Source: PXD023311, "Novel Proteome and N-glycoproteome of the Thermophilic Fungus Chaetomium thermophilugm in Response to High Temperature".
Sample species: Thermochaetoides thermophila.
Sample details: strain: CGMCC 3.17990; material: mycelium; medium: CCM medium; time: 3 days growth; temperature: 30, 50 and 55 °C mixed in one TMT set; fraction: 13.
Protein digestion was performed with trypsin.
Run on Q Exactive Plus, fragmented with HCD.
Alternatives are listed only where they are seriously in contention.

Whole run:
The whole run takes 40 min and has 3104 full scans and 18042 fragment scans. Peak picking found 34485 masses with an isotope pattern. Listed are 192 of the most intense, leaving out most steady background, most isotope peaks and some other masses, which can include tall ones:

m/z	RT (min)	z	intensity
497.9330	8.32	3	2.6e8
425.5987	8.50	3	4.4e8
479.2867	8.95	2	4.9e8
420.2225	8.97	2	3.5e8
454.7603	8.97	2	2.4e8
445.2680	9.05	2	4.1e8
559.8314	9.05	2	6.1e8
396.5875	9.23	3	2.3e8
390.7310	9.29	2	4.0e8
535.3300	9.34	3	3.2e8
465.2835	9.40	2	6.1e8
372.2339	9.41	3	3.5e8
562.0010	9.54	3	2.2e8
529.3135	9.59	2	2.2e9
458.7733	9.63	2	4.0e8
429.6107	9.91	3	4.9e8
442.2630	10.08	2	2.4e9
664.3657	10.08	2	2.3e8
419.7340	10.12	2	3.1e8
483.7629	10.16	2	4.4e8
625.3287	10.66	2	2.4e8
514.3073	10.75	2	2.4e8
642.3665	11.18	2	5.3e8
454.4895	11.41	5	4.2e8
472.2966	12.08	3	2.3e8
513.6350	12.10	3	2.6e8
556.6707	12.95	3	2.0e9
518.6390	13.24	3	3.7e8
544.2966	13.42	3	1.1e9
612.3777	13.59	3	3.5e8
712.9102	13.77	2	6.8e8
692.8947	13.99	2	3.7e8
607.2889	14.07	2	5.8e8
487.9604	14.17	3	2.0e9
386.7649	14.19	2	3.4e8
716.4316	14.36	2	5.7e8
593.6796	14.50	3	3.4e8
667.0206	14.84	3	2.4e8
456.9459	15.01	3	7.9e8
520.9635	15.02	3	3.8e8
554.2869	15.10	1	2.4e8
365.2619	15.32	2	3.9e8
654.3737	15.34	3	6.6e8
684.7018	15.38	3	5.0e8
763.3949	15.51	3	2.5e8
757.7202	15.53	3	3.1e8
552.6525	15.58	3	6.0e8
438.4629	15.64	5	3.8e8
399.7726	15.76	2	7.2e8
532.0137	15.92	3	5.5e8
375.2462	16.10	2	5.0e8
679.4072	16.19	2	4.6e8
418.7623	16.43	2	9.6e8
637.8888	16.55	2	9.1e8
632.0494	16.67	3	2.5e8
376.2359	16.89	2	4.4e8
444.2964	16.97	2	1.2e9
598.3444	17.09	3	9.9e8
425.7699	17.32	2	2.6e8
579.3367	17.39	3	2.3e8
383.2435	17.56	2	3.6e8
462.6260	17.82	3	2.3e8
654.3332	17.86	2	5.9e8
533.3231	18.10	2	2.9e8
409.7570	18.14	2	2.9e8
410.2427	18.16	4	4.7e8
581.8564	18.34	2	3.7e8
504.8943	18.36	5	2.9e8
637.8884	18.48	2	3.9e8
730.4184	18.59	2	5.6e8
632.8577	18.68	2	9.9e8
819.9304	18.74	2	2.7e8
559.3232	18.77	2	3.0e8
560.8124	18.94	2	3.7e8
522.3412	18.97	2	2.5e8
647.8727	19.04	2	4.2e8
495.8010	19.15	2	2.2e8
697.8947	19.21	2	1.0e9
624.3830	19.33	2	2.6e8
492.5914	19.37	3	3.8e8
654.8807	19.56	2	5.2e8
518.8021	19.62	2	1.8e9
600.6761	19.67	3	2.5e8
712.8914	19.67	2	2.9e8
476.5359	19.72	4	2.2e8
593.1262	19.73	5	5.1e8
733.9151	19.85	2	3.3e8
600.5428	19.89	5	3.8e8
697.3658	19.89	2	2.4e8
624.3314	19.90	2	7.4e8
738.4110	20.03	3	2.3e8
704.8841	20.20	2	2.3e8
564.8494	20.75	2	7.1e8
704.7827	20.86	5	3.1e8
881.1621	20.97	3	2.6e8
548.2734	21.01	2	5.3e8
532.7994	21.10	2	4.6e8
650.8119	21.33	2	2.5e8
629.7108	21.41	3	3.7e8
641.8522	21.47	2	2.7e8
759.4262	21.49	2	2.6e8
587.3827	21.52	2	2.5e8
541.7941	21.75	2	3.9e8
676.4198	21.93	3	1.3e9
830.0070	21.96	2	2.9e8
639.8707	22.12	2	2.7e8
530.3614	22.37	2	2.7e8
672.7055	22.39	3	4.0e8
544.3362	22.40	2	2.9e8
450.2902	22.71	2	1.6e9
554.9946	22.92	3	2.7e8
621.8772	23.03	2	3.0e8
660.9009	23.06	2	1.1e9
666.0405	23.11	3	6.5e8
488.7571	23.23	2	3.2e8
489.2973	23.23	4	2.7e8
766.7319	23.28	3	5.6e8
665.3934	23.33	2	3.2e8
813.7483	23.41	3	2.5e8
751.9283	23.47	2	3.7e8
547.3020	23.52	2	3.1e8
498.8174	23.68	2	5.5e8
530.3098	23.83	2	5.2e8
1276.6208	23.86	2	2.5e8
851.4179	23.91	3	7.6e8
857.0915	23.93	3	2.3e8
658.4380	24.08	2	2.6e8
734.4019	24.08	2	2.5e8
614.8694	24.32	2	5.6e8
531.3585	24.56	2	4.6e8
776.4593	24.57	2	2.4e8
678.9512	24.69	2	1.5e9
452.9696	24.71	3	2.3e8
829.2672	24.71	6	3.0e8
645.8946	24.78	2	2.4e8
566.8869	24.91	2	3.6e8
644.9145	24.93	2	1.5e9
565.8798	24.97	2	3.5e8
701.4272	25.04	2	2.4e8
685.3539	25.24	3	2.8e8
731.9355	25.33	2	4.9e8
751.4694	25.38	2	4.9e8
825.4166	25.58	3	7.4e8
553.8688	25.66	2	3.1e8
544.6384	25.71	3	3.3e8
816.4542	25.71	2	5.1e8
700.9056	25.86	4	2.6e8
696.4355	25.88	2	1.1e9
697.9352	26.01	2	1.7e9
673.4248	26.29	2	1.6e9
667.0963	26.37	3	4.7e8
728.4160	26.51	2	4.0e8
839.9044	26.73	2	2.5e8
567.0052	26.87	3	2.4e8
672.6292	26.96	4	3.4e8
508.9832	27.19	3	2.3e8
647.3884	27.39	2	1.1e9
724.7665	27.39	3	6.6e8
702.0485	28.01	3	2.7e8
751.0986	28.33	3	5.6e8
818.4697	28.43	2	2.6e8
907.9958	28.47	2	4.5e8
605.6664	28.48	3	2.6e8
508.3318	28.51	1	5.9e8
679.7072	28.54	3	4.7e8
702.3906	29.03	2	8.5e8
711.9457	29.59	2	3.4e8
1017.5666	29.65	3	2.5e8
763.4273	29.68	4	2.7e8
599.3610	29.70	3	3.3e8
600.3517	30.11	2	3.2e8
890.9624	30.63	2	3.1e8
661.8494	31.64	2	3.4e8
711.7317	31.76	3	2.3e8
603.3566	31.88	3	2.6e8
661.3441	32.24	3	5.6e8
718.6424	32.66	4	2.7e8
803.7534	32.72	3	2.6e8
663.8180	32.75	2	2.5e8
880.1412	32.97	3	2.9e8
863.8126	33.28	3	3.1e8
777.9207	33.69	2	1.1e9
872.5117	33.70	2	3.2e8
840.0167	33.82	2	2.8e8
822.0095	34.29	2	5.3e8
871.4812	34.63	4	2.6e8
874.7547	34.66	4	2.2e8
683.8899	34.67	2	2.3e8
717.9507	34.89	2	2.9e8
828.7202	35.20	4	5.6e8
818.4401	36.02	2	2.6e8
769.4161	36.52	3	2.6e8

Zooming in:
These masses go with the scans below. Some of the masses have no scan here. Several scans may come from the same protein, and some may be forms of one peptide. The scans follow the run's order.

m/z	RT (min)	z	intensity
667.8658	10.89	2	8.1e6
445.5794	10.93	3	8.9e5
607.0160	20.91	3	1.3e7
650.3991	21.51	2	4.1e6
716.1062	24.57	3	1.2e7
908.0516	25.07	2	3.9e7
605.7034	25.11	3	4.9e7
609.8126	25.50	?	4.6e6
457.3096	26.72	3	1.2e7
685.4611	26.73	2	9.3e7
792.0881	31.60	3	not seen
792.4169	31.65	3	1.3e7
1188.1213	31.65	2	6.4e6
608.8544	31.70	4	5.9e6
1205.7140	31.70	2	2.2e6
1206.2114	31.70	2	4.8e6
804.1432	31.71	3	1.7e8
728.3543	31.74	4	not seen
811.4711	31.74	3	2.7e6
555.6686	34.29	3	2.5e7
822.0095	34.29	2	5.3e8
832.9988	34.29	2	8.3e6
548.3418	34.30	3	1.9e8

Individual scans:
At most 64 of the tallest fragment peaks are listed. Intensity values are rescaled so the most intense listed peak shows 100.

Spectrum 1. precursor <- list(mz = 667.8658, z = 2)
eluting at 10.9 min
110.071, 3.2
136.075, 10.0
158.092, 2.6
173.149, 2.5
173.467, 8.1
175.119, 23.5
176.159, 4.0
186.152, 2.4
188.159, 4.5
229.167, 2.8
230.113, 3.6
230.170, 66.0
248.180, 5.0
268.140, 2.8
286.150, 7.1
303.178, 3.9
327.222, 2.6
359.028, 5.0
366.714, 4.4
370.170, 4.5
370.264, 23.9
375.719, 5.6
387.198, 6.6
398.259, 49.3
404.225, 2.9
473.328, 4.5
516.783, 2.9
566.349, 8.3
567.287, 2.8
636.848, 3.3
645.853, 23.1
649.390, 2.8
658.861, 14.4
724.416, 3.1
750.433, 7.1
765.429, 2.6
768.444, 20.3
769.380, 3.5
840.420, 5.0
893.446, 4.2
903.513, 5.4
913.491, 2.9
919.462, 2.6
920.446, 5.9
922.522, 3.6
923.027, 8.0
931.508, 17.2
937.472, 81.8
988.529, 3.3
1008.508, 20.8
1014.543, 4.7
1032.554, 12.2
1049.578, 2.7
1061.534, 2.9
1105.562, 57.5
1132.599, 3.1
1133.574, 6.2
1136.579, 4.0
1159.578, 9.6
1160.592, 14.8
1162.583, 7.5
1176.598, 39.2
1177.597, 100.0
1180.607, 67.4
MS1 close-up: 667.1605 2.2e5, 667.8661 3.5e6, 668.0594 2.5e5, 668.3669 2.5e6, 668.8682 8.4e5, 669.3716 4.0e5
Call: [TMT6plex]-PAPATTYTQR 99%
From: Nucleoporin NUP152 (NUP152, G0SDP9, Chaetomium thermophilum)
Fragment assignments: immonium Y at 136.08 | y1-NH3 at 158.09 | y1 at 175.12 | internal-TQ at 230.11 | cleaved tag at 230.17 | y2-NH3 at 286.15 | y2 at 303.18 | b1 at 327.22 | a2 at 370.26 | y3-NH3 at 387.20 | b2 at 398.26 | y3 at 404.23 | b4 at 566.35 | y4 at 567.29 | b5-H2O at 649.39 | parent-H2O++ at 658.86 | b6-H2O at 750.43 | b6 at 768.44 | y6 at 769.38 | y7 at 840.42 | a7 at 903.51 | b7-H2O at 913.49 | y8-H2O at 919.46 | y8-NH3 at 920.45 | b7 at 931.51 | y8 at 937.47 | y9 at 1008.51 | b8-H2O at 1014.54 | b8 at 1032.55

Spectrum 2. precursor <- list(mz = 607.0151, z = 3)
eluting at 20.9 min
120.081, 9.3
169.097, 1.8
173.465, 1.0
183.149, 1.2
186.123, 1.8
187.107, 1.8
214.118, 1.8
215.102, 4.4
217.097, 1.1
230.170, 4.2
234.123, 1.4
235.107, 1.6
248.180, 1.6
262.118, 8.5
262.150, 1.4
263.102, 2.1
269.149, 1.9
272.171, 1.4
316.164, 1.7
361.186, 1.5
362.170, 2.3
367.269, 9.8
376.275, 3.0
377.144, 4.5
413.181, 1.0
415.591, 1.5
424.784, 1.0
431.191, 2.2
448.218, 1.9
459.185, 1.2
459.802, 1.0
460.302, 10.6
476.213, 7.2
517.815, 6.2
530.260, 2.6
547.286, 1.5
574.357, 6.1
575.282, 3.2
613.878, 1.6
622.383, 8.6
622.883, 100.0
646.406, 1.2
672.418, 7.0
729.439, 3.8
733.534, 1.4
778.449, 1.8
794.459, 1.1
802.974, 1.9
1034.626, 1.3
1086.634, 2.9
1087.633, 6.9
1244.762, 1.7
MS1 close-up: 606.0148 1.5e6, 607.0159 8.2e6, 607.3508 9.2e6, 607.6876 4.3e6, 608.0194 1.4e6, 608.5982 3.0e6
Call: VDFNVPLDADK[TMT6plex]K[TMT6plex] 99%
From: Phosphoglycerate kinase (CTHT_0037370, G0S7X8, Chaetomium thermophilum)
Fragment assignments: immonium F at 120.08 | internal-NV-CO at 186.12 | a2 at 187.11 | internal-NV at 214.12 | b2 at 215.10 | cleaved tag at 230.17 | internal-FN-CO at 234.12 | internal-DF-CO at 235.11 | internal-FN at 262.12 | internal-DF at 263.10 | internal-FNV at 361.19 | b3 at 362.17 | y2++ at 367.27 | y1 at 376.28 | internal-DFN at 377.14 | y3++ at 424.78 | a4 at 448.22 | b4-NH3 at 459.19 | y4++ at 460.30 | b4 at 476.21 | y5++ at 517.82 | a5 at 547.29 | y6++ at 574.36 | b5 at 575.28 | y7-H2O++ at 613.88 | y7++ at 622.88 | y8++ at 672.42 | y9++ at 729.44 | y2 at 733.53 | y10-NH3++ at 794.46 | y10++ at 802.97 | y5 at 1034.63 | y7 at 1244.76

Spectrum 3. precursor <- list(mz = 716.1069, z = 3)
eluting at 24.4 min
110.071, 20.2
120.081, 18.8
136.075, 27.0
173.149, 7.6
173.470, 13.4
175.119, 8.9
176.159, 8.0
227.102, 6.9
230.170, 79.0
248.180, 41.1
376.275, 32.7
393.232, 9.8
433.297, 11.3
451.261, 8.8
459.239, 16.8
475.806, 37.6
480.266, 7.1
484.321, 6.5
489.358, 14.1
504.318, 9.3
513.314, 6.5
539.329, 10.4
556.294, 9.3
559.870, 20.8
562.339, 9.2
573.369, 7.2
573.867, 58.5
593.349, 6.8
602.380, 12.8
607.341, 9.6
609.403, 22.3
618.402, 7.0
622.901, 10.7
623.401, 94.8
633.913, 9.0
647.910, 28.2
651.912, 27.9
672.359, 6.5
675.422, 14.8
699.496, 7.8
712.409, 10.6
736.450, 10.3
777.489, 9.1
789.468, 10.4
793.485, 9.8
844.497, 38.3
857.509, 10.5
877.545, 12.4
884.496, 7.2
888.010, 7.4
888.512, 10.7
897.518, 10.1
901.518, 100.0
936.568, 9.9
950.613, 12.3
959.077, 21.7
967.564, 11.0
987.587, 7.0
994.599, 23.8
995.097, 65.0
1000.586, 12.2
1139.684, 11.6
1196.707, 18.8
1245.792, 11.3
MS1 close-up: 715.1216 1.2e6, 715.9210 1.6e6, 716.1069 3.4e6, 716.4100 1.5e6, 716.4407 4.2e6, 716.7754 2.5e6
Call: [TMT6plex]-YSLK[TMT6plex]PVVPELE[Carbamidomethyl]K[TMT6plex] 90%
From: Phosphoglycerate kinase (CTHT_0037370, G0S7X8, Chaetomium thermophilum)
Fragment assignments: immonium Y at 136.08 | internal-PE at 227.10 | cleaved tag at 230.17 | y1 at 376.28 | b1 at 393.23 | y5++ at 451.26 | b4++ at 475.81 | b2 at 480.27 | y2 at 562.34 | b6++ at 573.87 | b3 at 593.35 | b7++ at 623.40 | y3 at 675.42 | b9++ at 736.45 | y9++ at 777.49 | y11++ at 877.55 | y5-NH3 at 884.50 | y5 at 901.52 | b4 at 950.61 | y6 at 1000.59 | y8 at 1196.71 | b7 at 1245.79

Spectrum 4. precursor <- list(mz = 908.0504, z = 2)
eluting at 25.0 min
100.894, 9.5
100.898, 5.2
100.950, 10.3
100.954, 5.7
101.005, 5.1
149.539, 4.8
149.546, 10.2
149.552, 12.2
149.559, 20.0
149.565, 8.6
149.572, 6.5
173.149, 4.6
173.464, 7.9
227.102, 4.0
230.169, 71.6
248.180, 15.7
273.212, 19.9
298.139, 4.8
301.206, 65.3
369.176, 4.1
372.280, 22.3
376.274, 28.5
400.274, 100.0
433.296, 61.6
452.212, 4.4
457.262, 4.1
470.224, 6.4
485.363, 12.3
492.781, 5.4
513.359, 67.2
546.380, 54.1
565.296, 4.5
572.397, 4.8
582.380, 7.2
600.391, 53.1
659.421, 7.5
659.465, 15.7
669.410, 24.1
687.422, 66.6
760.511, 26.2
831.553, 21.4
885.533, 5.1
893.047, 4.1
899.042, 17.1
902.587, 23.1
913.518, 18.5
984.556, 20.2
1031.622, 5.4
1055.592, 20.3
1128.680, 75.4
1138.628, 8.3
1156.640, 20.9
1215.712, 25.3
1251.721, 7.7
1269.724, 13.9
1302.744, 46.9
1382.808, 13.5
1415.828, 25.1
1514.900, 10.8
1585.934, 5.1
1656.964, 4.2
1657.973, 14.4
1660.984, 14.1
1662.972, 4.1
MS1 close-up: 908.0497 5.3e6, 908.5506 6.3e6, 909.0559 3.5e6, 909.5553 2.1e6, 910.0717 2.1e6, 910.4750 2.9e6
Call: [TMT6plex]-AVISSPEAATIIGK[TMT6plex] 99%
From: Putative pab1-binding protein (CTHT_0061050, G0SF74, Chaetomium thermophilum)
Fragment assignments: internal-PE at 227.10 | cleaved tag at 230.17 | a1 at 273.21 | internal-PEA at 298.14 | b1 at 301.21 | internal-PEAA at 369.18 | a2 at 372.28 | y1 at 376.27 | b2 at 400.27 | y2 at 433.30 | internal-PEAAT at 470.22 | a3 at 485.36 | b3 at 513.36 | y3 at 546.38 | a4 at 572.40 | b4-H2O at 582.38 | b4 at 600.39 | y4 at 659.47 | b5-H2O at 669.41 | b5 at 687.42 | y5 at 760.51 | y6 at 831.55 | parent-H2O++ at 899.04 | y7 at 902.59 | b7 at 913.52 | b8 at 984.56 | y8 at 1031.62 | b9 at 1055.59 | y9 at 1128.68 | b10-H2O at 1138.63 | b10 at 1156.64 | y10 at 1215.71 | b11-H2O at 1251.72 | b11 at 1269.72 | y11 at 1302.74 | b12 at 1382.81 | y12 at 1415.83 | y13 at 1514.90

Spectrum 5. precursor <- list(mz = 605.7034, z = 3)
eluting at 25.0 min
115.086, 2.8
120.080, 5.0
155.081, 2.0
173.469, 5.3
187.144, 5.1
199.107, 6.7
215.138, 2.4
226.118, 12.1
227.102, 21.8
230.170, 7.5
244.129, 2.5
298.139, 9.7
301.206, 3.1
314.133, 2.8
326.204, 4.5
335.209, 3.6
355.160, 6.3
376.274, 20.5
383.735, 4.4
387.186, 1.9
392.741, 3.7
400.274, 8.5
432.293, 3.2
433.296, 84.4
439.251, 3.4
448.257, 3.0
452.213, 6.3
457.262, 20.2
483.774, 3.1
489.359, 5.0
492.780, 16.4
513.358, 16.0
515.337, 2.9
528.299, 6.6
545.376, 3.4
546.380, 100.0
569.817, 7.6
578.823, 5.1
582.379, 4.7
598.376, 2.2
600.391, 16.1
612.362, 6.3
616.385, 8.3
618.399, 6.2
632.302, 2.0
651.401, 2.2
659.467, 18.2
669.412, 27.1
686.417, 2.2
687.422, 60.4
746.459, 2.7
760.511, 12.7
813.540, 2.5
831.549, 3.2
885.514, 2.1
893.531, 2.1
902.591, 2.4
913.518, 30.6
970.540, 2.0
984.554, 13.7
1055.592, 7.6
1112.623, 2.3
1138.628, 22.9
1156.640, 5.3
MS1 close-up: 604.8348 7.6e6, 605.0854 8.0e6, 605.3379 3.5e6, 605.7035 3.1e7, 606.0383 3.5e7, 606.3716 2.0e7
The same neutral mass as scan 4, at another charge and at about the same time. Shared peaks include scan 4's b10, y1, y2, y3, y4, y5, y6 and y7.
Call: [TMT6plex]-AVISSPEAATIIGK[TMT6plex] 99%
From: Putative pab1-binding protein (CTHT_0061050, G0SF74, Chaetomium thermophilum)
Fragment assignments: internal-TI-CO at 187.14 | internal-PE-CO at 199.11 | internal-TI at 215.14 | internal-AAT-H2O at 226.12 | internal-PE at 227.10 | cleaved tag at 230.17 | internal-AAT at 244.13 | internal-PEA at 298.14 | b1 at 301.21 | internal-SPE at 314.13 | y1 at 376.27 | b2 at 400.27 | y2 at 433.30 | b3 at 513.36 | y3 at 546.38 | b4-H2O at 582.38 | b4 at 600.39 | y4 at 659.47 | b5-H2O at 669.41 | b5 at 687.42 | y5 at 760.51 | y6-H2O at 813.54 | y6 at 831.55 | y7 at 902.59 | b7 at 913.52 | b8 at 984.55 | b9 at 1055.59 | b10-H2O at 1138.63 | b10 at 1156.64
Another precursor seems to contribute: [TMT6plex]-AITTPQEPTPEQFQELK[TMT6plex] [z=4] - y2 at 489.36 | b3 at 515.34 | b4 at 616.39 | y3 at 618.40 | y4 at 746.46 | y5 at 893.53 | b7 at 970.54

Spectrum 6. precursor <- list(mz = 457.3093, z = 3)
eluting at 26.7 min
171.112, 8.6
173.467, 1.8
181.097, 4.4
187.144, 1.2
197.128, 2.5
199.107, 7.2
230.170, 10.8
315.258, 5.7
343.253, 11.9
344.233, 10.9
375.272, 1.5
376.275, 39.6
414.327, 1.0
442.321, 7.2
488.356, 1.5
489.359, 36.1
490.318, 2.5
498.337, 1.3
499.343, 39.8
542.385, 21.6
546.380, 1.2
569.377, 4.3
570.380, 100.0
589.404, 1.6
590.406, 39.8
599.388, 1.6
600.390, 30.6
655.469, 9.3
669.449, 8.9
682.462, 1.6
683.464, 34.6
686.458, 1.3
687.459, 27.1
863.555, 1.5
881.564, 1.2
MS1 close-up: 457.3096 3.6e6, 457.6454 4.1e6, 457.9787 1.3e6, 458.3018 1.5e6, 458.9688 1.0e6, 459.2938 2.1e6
Call: [TMT6plex]-IVGALPTIK[TMT6plex] 99%
From: Phosphoglycerate kinase (CTHT_0037370, G0S7X8, Chaetomium thermophilum)
Fragment assignments: internal-PT-CO at 171.11 | internal-PT-H2O at 181.10 | internal-PT at 199.11 | cleaved tag at 230.17 | a1 at 315.26 | b1 at 343.25 | y4++ at 344.23 | y1 at 376.28 | a2 at 414.33 | b2 at 442.32 | y2 at 489.36 | b3 at 499.34 | a4 at 542.39 | b4 at 570.38 | y3 at 590.41 | a5 at 655.47 | y4-H2O at 669.45 | b5 at 683.46 | y4 at 687.46 | b7-H2O at 863.56 | b7 at 881.56

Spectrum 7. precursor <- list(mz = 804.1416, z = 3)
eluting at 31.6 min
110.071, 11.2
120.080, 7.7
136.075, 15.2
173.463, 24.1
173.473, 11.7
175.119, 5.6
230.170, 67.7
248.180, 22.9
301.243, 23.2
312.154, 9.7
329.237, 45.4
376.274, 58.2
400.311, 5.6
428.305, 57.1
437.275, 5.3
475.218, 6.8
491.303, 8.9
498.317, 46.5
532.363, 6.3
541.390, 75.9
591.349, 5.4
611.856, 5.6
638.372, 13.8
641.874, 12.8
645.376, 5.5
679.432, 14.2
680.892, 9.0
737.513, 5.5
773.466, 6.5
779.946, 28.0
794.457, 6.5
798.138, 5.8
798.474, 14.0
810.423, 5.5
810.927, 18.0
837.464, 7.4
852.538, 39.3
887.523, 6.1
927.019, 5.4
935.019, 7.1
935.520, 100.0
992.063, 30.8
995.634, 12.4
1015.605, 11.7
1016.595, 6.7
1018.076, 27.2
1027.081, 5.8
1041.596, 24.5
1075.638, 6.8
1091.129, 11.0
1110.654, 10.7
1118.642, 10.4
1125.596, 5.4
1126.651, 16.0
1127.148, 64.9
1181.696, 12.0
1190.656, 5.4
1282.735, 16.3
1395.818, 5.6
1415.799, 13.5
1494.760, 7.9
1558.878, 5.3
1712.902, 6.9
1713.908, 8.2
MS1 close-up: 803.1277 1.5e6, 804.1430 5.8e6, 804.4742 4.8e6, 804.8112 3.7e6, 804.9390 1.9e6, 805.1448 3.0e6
Call: [TMT6plex]-VVLPVDYITADK[TMT6plex]FDK[TMT6plex] 99%
From: Phosphoglycerate kinase (CTHT_0037370, G0S7X8, Chaetomium thermophilum)
Fragment assignments: immonium F at 120.08 | immonium Y at 136.08 | cleaved tag at 230.17 | a1 at 301.24 | internal-PVD at 312.15 | b1 at 329.24 | y1 at 376.27 | a2 at 400.31 | b2 at 428.31 | internal-PVDY at 475.22 | y2 at 491.30 | y4++ at 498.32 | b3 at 541.39 | y6++ at 591.35 | y3 at 638.37 | y7++ at 641.87 | internal-TADK[TMT6plex] at 645.38 | b5 at 737.51 | y9++ at 779.95 | parent-H2O+++ at 798.14 | parent-NH3+++ at 798.47 | y10++ at 837.46 | b6 at 852.54 | y12++ at 935.52 | y13++ at 992.06 | y4 at 995.63 | b7 at 1015.61 | b14++ at 1018.08 | y14++ at 1041.60 | y5 at 1110.65 | y6 at 1181.70 | y7 at 1282.74 | y8 at 1395.82 | b11 at 1415.80 | y9 at 1558.88

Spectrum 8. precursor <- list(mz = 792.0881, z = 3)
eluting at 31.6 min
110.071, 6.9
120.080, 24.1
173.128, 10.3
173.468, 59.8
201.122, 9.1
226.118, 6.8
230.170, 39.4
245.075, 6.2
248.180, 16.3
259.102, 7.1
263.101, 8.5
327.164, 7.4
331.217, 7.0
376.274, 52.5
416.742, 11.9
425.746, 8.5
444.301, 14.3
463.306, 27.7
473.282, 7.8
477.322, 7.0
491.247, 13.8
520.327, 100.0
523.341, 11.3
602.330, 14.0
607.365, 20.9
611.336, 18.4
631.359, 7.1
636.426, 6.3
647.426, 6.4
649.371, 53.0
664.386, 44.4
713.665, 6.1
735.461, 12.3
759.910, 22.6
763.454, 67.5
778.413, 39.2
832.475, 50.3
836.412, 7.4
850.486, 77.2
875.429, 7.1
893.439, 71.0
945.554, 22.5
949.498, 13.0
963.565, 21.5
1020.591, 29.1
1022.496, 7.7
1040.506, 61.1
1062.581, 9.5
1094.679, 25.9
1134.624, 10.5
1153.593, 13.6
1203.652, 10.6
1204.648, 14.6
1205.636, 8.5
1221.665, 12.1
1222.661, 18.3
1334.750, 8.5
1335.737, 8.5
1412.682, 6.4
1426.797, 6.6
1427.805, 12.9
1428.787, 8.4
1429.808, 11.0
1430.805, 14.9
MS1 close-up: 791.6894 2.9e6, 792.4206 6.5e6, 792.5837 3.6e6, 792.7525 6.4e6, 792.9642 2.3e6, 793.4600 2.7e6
Call: [TMT6plex]-TLYGVSIGNSLFDEEGSK[TMT6plex] 99%
From: Phosphoglycerate kinase (CTHT_0037370, G0S7X8, Chaetomium thermophilum)
Fragment assignments: immonium F at 120.08 | internal-SI-CO at 173.13 | internal-SI at 201.12 | cleaved tag at 230.17 | internal-DE at 245.08 | internal-GNS at 259.10 | internal-FD at 263.10 | b1 at 331.22 | y1 at 376.27 | b2 at 444.30 | y2 at 463.31 | y3 at 520.33 | b3 at 607.37 | y4-H2O at 631.36 | y4 at 649.37 | b4 at 664.39 | a5 at 735.46 | b5 at 763.45 | y5 at 778.41 | b6-H2O at 832.48 | b6 at 850.49 | y6-H2O at 875.43 | y6 at 893.44 | b7-H2O at 945.55 | b7 at 963.57 | b8 at 1020.59 | y7-H2O at 1022.50 | y7 at 1040.51 | b9 at 1134.62 | y8 at 1153.59 | b10-H2O at 1203.65 | b10-NH3 at 1204.65 | b10 at 1221.67 | b11 at 1334.75

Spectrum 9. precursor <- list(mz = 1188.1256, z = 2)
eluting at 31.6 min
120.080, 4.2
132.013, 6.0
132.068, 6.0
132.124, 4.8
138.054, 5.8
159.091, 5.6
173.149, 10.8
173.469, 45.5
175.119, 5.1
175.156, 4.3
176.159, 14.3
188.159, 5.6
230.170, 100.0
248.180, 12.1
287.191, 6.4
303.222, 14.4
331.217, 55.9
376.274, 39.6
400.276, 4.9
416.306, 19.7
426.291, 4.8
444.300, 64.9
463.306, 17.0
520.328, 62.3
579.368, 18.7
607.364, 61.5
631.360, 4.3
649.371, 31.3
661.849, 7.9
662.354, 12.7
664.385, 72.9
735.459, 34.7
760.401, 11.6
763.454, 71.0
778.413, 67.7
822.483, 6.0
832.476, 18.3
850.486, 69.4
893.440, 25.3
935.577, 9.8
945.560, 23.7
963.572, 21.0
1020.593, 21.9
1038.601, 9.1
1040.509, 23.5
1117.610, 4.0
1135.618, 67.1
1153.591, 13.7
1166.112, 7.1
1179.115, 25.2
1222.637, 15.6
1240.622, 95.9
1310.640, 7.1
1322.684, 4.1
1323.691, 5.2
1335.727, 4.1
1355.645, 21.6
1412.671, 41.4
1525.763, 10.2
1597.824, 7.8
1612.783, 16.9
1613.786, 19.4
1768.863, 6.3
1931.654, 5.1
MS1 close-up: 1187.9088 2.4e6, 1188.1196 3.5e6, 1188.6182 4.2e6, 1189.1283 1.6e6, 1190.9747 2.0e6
Against scan 8, the neutral mass is about 0.99 Da heavier. The peaks in common include that scan's y1, y2, y3, y4, y5, y6, y7 and y8. Moved by the same mass: that scan's b9 to 1135.62, b11 to 1335.73.
Call: [TMT6plex]-TLYGVSIGN[Deamidated]SLFDEEGSK[TMT6plex] 99%
From: Phosphoglycerate kinase (CTHT_0037370, G0S7X8, Chaetomium thermophilum)
Fragment assignments: immonium F at 120.08 | cleaved tag at 230.17 | a1 at 303.22 | b1 at 331.22 | y1 at 376.27 | a2 at 416.31 | b2-H2O at 426.29 | b2 at 444.30 | y2 at 463.31 | y3 at 520.33 | a3 at 579.37 | b3 at 607.36 | y4-H2O at 631.36 | y4 at 649.37 | b4 at 664.39 | a5 at 735.46 | y5-H2O at 760.40 | b5 at 763.45 | y5 at 778.41 | b6-H2O at 832.48 | b6 at 850.49 | y6 at 893.44 | a7 at 935.58 | b7-H2O at 945.56 | b7 at 963.57 | b8 at 1020.59 | y7 at 1040.51 | b9-H2O at 1117.61 | b9 at 1135.62 | y8 at 1153.59 | parent-H2O++ at 1179.12 | y9 at 1240.62 | b11 at 1335.73 | y10 at 1355.65 | y11 at 1412.67 | y12 at 1525.76 | b13 at 1597.82 | y13 at 1612.78 | y13 iso1 at 1613.79 | y15 at 1768.86

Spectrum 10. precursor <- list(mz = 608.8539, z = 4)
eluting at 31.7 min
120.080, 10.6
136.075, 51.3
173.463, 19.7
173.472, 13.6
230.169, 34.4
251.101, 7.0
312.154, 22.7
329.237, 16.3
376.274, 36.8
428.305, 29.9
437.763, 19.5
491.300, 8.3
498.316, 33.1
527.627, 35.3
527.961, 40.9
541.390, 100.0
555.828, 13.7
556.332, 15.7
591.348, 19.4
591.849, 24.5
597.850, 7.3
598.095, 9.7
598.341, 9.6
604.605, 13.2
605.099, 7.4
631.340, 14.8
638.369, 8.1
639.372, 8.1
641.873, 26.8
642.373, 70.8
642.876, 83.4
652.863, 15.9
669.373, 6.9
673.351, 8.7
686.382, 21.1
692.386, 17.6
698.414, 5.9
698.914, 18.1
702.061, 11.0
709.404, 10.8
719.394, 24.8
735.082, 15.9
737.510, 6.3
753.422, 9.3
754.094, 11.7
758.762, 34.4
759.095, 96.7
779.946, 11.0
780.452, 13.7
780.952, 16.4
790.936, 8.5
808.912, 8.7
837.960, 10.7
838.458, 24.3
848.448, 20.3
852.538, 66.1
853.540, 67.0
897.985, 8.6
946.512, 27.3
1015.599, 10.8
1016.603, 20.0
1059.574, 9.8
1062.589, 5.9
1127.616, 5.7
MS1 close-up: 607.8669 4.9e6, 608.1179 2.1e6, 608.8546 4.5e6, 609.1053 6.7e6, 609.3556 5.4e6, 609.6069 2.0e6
Call: no reliable match

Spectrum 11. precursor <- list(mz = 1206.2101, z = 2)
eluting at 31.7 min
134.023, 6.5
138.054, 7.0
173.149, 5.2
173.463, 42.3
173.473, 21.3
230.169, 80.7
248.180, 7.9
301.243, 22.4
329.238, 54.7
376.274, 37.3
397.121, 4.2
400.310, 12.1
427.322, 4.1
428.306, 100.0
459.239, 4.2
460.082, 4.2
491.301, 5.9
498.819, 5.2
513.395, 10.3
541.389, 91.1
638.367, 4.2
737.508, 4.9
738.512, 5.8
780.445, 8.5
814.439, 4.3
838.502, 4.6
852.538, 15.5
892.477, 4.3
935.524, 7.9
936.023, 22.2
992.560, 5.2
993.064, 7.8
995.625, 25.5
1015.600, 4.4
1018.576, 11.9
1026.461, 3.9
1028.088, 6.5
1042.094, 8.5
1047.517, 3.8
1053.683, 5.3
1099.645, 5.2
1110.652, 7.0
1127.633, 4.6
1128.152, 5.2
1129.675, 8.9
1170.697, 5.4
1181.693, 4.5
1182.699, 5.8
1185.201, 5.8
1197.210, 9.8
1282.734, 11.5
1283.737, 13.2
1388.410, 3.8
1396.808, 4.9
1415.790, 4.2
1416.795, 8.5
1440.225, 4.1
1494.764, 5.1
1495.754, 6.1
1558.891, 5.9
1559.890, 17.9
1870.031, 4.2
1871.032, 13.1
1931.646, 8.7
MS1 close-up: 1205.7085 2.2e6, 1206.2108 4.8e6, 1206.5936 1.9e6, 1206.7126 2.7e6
Call: [TMT6plex]-VVLPVDYITADK[TMT6plex]FDK[TMT6plex] selected as M+1 99%
From: Phosphoglycerate kinase (CTHT_0037370, G0S7X8, Chaetomium thermophilum)
Fragment assignments: cleaved tag at 230.17 | a1 at 301.24 | b1 at 329.24 | y1 at 376.27 | a2 at 400.31 | b2 at 428.31 | y2 at 491.30 | a3 at 513.40 | b3 at 541.39 | y3 at 638.37 | b5 at 737.51 | b5 iso1 at 738.51 | b6 at 852.54 | y12++ at 935.52 | y12++ iso1 at 936.02 | y4 at 995.63 | b7 at 1015.60 | y5 at 1110.65 | y6 at 1181.69 | y6 iso1 at 1182.70 | y7 at 1282.73 | y7 iso1 at 1283.74 | b11 at 1415.79 | b11 iso1 at 1416.80 | y9 at 1558.89 | y9 iso1 at 1559.89 | y12 at 1870.03 | y12 iso1 at 1871.03

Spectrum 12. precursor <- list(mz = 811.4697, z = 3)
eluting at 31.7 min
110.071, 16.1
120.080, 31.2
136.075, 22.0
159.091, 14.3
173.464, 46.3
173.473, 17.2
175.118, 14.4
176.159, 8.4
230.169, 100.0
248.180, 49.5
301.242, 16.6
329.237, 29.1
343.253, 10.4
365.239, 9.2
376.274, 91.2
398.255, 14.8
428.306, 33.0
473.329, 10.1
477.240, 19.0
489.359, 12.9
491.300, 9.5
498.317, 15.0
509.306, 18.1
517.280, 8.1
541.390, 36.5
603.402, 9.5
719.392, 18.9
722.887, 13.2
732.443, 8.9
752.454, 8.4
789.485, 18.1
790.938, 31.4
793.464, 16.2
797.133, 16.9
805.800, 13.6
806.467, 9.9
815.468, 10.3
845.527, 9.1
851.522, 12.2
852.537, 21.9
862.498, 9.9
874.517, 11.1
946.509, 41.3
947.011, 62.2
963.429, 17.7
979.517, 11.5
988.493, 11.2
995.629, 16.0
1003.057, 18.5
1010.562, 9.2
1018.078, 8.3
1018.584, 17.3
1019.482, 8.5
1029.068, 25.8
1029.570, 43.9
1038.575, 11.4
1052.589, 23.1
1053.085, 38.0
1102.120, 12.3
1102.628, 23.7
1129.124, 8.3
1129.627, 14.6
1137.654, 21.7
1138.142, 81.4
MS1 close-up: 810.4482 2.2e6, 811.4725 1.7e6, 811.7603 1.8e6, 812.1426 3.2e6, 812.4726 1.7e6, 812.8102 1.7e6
Relative to scan 7, the neutral mass is about 21.98 Da heavier. The peaks in common include scan 7's b1, b2, b3, b6, y1, y2, y4 and y4++. Moved by the same mass, divided by the ion's charge: scan 7's b14++ to 1029.07, y9++ to 790.94, y12++ to 946.51, y13++ to 1003.06, y14++ to 1052.59.
Call: [TMT6plex]-VVLPVDYITADK[TMT6plex]FDK[TMT6plex] + a sodium ion in place of a proton (+21.982 Da) (site open) 90%
From: Phosphoglycerate kinase (CTHT_0037370, G0S7X8, Chaetomium thermophilum)
Fragment assignments: immonium F at 120.08 | immonium Y at 136.08 | cleaved tag at 230.17 | a1 at 301.24 | b1 at 329.24 | y1 at 376.27 | b2 at 428.31 | y2 at 491.30 | y4++ at 498.32 | b3 at 541.39 | y9++ at 790.94 | parent-NH3+++ at 805.80 | b6 at 852.54 | y12++ at 946.51 | y12++ iso1 at 947.01 | y4 at 995.63 | y13++ at 1003.06 | b14++ at 1029.07 | b14++ iso1 at 1029.57 | y14++ at 1052.59 | y14++ iso1 at 1053.09

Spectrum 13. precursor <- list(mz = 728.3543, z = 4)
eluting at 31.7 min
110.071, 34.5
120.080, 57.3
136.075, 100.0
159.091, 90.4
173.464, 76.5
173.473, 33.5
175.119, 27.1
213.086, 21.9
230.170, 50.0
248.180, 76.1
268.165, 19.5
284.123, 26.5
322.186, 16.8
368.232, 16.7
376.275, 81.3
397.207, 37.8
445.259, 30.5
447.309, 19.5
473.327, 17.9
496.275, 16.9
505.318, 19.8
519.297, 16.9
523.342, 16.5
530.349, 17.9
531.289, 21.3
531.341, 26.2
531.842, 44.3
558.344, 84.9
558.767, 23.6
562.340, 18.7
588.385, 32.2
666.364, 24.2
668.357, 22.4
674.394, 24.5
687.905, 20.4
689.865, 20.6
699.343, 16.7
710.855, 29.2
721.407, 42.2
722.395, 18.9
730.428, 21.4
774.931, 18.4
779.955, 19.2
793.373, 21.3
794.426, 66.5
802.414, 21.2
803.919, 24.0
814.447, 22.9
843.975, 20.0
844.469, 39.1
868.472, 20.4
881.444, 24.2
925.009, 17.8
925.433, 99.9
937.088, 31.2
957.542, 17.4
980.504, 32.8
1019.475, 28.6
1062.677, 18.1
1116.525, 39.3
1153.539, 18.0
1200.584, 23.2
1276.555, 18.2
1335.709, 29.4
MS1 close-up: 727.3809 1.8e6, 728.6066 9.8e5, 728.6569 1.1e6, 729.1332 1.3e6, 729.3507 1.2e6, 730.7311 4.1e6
Call: [TMT6plex]-AGSIYADEYLAHLC[Carbamidomethyl]PPEFDDLQR selected as M+1 90%
From: Nucleoporin NUP152 (NUP152, G0SDP9, Chaetomium thermophilum)
Fragment assignments: immonium H at 110.07 | immonium F at 120.08 | immonium Y at 136.08 | y1 at 175.12 | cleaved tag at 230.17 | internal-LAH at 322.19 | b3 at 445.26 | a4 at 530.35 | y4 at 531.29 | b4 at 558.34 | y9++ at 558.77 | b5 at 721.41 | y6 at 793.37 | y8 at 1019.48 | y9 at 1116.53 | y10 at 1276.56

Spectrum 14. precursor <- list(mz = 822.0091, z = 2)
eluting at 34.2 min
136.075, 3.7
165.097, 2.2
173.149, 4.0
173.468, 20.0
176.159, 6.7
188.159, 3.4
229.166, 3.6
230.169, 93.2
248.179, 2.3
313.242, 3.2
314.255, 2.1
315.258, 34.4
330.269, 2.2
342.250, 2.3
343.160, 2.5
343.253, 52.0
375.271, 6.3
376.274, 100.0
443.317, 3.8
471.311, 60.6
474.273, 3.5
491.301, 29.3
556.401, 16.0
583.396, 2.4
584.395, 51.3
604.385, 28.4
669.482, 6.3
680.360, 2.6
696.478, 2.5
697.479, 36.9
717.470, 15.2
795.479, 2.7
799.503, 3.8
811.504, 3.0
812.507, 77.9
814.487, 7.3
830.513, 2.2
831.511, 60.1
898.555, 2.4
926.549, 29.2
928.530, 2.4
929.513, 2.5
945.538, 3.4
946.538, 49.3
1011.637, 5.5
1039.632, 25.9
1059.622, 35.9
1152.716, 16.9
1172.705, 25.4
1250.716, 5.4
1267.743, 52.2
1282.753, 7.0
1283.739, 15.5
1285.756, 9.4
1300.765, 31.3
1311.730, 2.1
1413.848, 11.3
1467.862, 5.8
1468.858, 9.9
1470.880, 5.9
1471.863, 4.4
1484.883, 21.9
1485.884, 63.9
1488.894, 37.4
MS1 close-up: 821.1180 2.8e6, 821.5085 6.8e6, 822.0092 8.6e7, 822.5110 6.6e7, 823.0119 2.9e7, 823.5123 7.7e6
Call: [TMT6plex]-IQLIDNLLDK[TMT6plex] 99%
From: Phosphoglycerate kinase (CTHT_0037370, G0S7X8, Chaetomium thermophilum)
Fragment assignments: cleaved tag at 230.17 | a1 at 315.26 | internal-IDN at 343.16 | b1 at 343.25 | y1 at 376.27 | a2 at 443.32 | b2 at 471.31 | y2-NH3 at 474.27 | y2 at 491.30 | a3 at 556.40 | b3 at 584.40 | y3 at 604.39 | a4 at 669.48 | b4 at 697.48 | y4 at 717.47 | b5-NH3 at 795.48 | b5 at 812.51 | y5-NH3 at 814.49 | y5 at 831.51 | a6 at 898.56 | b6 at 926.55 | y6-H2O at 928.53 | y6-NH3 at 929.51 | y6 at 946.54 | a7 at 1011.64 | b7 at 1039.63 | y7 at 1059.62 | b8 at 1152.72 | y8 at 1172.71 | b9-NH3 at 1250.72 | b9 at 1267.74 | y9-H2O at 1282.75 | y9-NH3 at 1283.74 | y9 at 1300.77

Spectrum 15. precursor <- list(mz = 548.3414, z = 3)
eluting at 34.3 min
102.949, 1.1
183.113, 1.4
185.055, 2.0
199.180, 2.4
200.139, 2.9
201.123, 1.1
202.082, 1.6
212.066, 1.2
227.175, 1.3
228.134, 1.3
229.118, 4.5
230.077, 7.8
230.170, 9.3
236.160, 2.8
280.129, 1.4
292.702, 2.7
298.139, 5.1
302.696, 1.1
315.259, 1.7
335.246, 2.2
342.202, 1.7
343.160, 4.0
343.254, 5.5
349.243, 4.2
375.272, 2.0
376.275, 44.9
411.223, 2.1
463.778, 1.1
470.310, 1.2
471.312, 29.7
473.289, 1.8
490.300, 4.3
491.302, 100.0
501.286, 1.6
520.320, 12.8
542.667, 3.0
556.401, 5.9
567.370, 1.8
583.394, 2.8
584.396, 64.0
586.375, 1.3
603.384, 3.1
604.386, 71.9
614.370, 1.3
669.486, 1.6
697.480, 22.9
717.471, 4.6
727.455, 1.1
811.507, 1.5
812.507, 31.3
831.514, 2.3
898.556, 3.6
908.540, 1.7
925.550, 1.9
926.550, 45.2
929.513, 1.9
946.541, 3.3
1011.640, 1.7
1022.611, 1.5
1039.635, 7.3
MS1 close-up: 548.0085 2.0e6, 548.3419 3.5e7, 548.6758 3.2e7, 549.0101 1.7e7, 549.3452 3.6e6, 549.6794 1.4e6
Same neutral mass as scan 14, in a different charge state and at about the same time. Recurring here: scan 14's b6, b7, y1, y2, y3, y4, y5 and y6.
Call: [TMT6plex]-IQLIDNLLDK[TMT6plex] 99%
From: Phosphoglycerate kinase (CTHT_0037370, G0S7X8, Chaetomium thermophilum)
Fragment assignments: internal-LI-CO at 199.18 | internal-NL-CO at 200.14 | internal-ID-CO at 201.12 | internal-DN-CO at 202.08 | internal-LI at 227.18 | internal-NL at 228.13 | internal-ID at 229.12 | internal-DN at 230.08 | cleaved tag at 230.17 | y3++ at 302.70 | a1 at 315.26 | internal-LID at 342.20 | internal-IDN at 343.16 | b1 at 343.25 | y1 at 376.28 | b2 at 471.31 | y2-H2O at 473.29 | y2 at 491.30 | parent-NH3+++ at 542.67 | a3 at 556.40 | b3-NH3 at 567.37 | b3 at 584.40 | y3-H2O at 586.38 | y3 at 604.39 | a4 at 669.49 | b4 at 697.48 | y4 at 717.47 | b5 at 812.51 | y5 at 831.51 | a6 at 898.56 | b6-H2O at 908.54 | b6 at 926.55 | y6-NH3 at 929.51 | y6 at 946.54 | a7 at 1011.64 | b7-NH3 at 1022.61 | b7 at 1039.64

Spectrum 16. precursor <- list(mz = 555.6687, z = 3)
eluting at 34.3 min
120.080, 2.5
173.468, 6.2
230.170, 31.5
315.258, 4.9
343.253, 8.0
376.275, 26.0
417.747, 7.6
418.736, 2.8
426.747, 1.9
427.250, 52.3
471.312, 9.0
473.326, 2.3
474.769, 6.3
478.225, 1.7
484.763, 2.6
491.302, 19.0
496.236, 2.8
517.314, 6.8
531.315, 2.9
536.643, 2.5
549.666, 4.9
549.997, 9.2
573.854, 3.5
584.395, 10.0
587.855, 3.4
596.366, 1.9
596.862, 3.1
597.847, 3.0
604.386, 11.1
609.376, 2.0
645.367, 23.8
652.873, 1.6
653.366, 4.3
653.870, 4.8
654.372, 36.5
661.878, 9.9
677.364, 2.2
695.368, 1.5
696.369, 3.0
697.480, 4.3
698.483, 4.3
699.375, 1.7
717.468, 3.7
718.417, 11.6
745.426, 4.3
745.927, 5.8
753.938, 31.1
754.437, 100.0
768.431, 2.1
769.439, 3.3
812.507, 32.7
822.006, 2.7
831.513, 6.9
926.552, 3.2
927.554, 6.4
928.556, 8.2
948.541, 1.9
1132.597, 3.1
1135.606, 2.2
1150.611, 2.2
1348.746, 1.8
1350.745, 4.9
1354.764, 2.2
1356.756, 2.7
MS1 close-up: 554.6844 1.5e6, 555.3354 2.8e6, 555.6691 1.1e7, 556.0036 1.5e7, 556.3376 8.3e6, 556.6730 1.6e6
Against scan 14, this peptide measures about 21.98 Da heavier. The peaks in common include that scan's b2, b3, b4, y1, y2, y3, y4 and y5.
Call: [TMT6plex]-IQLIDNLLDK[TMT6plex] plus a sodium ion in place of a proton (+21.982 Da), site not determined 90%
From: Phosphoglycerate kinase (CTHT_0037370, G0S7X8, Chaetomium thermophilum)
Fragment assignments: cleaved tag at 230.17 | a1 at 315.26 | b1 at 343.25 | y1 at 376.28 | b2 at 471.31 | internal-LID[Cation:Na]N at 478.23 | y6++ at 484.76 | y2 at 491.30 | parent-H2O+++ at 549.67 | parent-NH3+++ at 550.00 | b3 at 584.40 | y8++ at 597.85 | y3 at 604.39 | y9-H2O++ at 652.87 | y9-NH3++ at 653.37 | y9-NH3++ iso1 at 653.87 | y9++ at 661.88 | b4 at 697.48 | y4 at 717.47 | y5 at 831.51

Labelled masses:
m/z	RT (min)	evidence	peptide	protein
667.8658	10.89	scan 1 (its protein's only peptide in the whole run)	[TMT6plex]-PAPATTYTQR	NUP152 (rests on one peptide)
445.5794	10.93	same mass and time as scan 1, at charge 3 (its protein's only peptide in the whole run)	[TMT6plex]-PAPATTYTQR	NUP152 (rests on one peptide)
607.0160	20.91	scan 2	VDFNVPLDADK[TMT6plex]K[TMT6plex]	Phosphoglycerate kinase (G0S7X8)
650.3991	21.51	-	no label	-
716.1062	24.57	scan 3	[TMT6plex]-YSLK[TMT6plex]PVVPELE[Carbamidomethyl]K[TMT6plex]	Phosphoglycerate kinase (G0S7X8)
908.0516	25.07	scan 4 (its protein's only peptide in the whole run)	[TMT6plex]-AVISSPEAATIIGK[TMT6plex]	Putative pab1-binding protein (G0SF74) (rests on one peptide)
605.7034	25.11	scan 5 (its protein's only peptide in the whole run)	[TMT6plex]-AVISSPEAATIIGK[TMT6plex]	Putative pab1-binding protein (G0SF74) (rests on one peptide)
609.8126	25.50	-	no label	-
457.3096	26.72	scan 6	[TMT6plex]-IVGALPTIK[TMT6plex]	Phosphoglycerate kinase (G0S7X8)
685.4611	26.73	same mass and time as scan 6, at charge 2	[TMT6plex]-IVGALPTIK[TMT6plex]	Phosphoglycerate kinase (G0S7X8)
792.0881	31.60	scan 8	[TMT6plex]-TLYGVSIGNSLFDEEGSK[TMT6plex]	Phosphoglycerate kinase (G0S7X8)
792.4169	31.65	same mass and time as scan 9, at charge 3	[TMT6plex]-TLYGVSIGN[Deamidated]SLFDEEGSK[TMT6plex]	Phosphoglycerate kinase (G0S7X8)
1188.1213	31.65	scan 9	[TMT6plex]-TLYGVSIGN[Deamidated]SLFDEEGSK[TMT6plex]	Phosphoglycerate kinase (G0S7X8)
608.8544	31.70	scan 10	no label	-
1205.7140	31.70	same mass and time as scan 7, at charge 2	[TMT6plex]-VVLPVDYITADK[TMT6plex]FDK[TMT6plex]	Phosphoglycerate kinase (G0S7X8)
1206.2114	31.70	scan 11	[TMT6plex]-VVLPVDYITADK[TMT6plex]FDK[TMT6plex] selected as M+1	Phosphoglycerate kinase (G0S7X8)
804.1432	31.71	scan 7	[TMT6plex]-VVLPVDYITADK[TMT6plex]FDK[TMT6plex]	Phosphoglycerate kinase (G0S7X8)
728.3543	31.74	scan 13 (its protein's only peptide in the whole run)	[TMT6plex]-AGSIYADEYLAHLC[Carbamidomethyl]PPEFDDLQR selected as M+1	NUP152 (rests on one peptide)
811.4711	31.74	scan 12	[TMT6plex]-VVLPVDYITADK[TMT6plex]FDK[TMT6plex] plus a sodium ion in place of a proton (+21.982 Da), site not determined	Phosphoglycerate kinase (G0S7X8)
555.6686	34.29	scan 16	[TMT6plex]-IQLIDNLLDK[TMT6plex] with a sodium ion in place of a proton (+21.982 Da); the site is not settled	Phosphoglycerate kinase (G0S7X8)
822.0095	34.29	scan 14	[TMT6plex]-IQLIDNLLDK[TMT6plex]	Phosphoglycerate kinase (G0S7X8)
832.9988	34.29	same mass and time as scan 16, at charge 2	[TMT6plex]-IQLIDNLLDK[TMT6plex] and a sodium ion in place of a proton (+21.982 Da), position not fixed by the fragments	Phosphoglycerate kinase (G0S7X8)
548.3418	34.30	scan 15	[TMT6plex]-IQLIDNLLDK[TMT6plex]	Phosphoglycerate kinase (G0S7X8)

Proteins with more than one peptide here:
- Scans 1 and 13: 2 peptides of Nucleoporin NUP152 (NUP152, G0SDP9, Chaetomium thermophilum). These scans cover residues 171-180 and 247-269 of its 1463 residues.
- Scans 2, 3, 6, 7, 8, 9, 11, 12, 14, 15 and 16: 6 peptides of Phosphoglycerate kinase (CTHT_0037370, G0S7X8, Chaetomium thermophilum). These scans cover residues 23-34, 41-49, 76-87, 221-230, 247-264 and 280-294 of its 418 residues.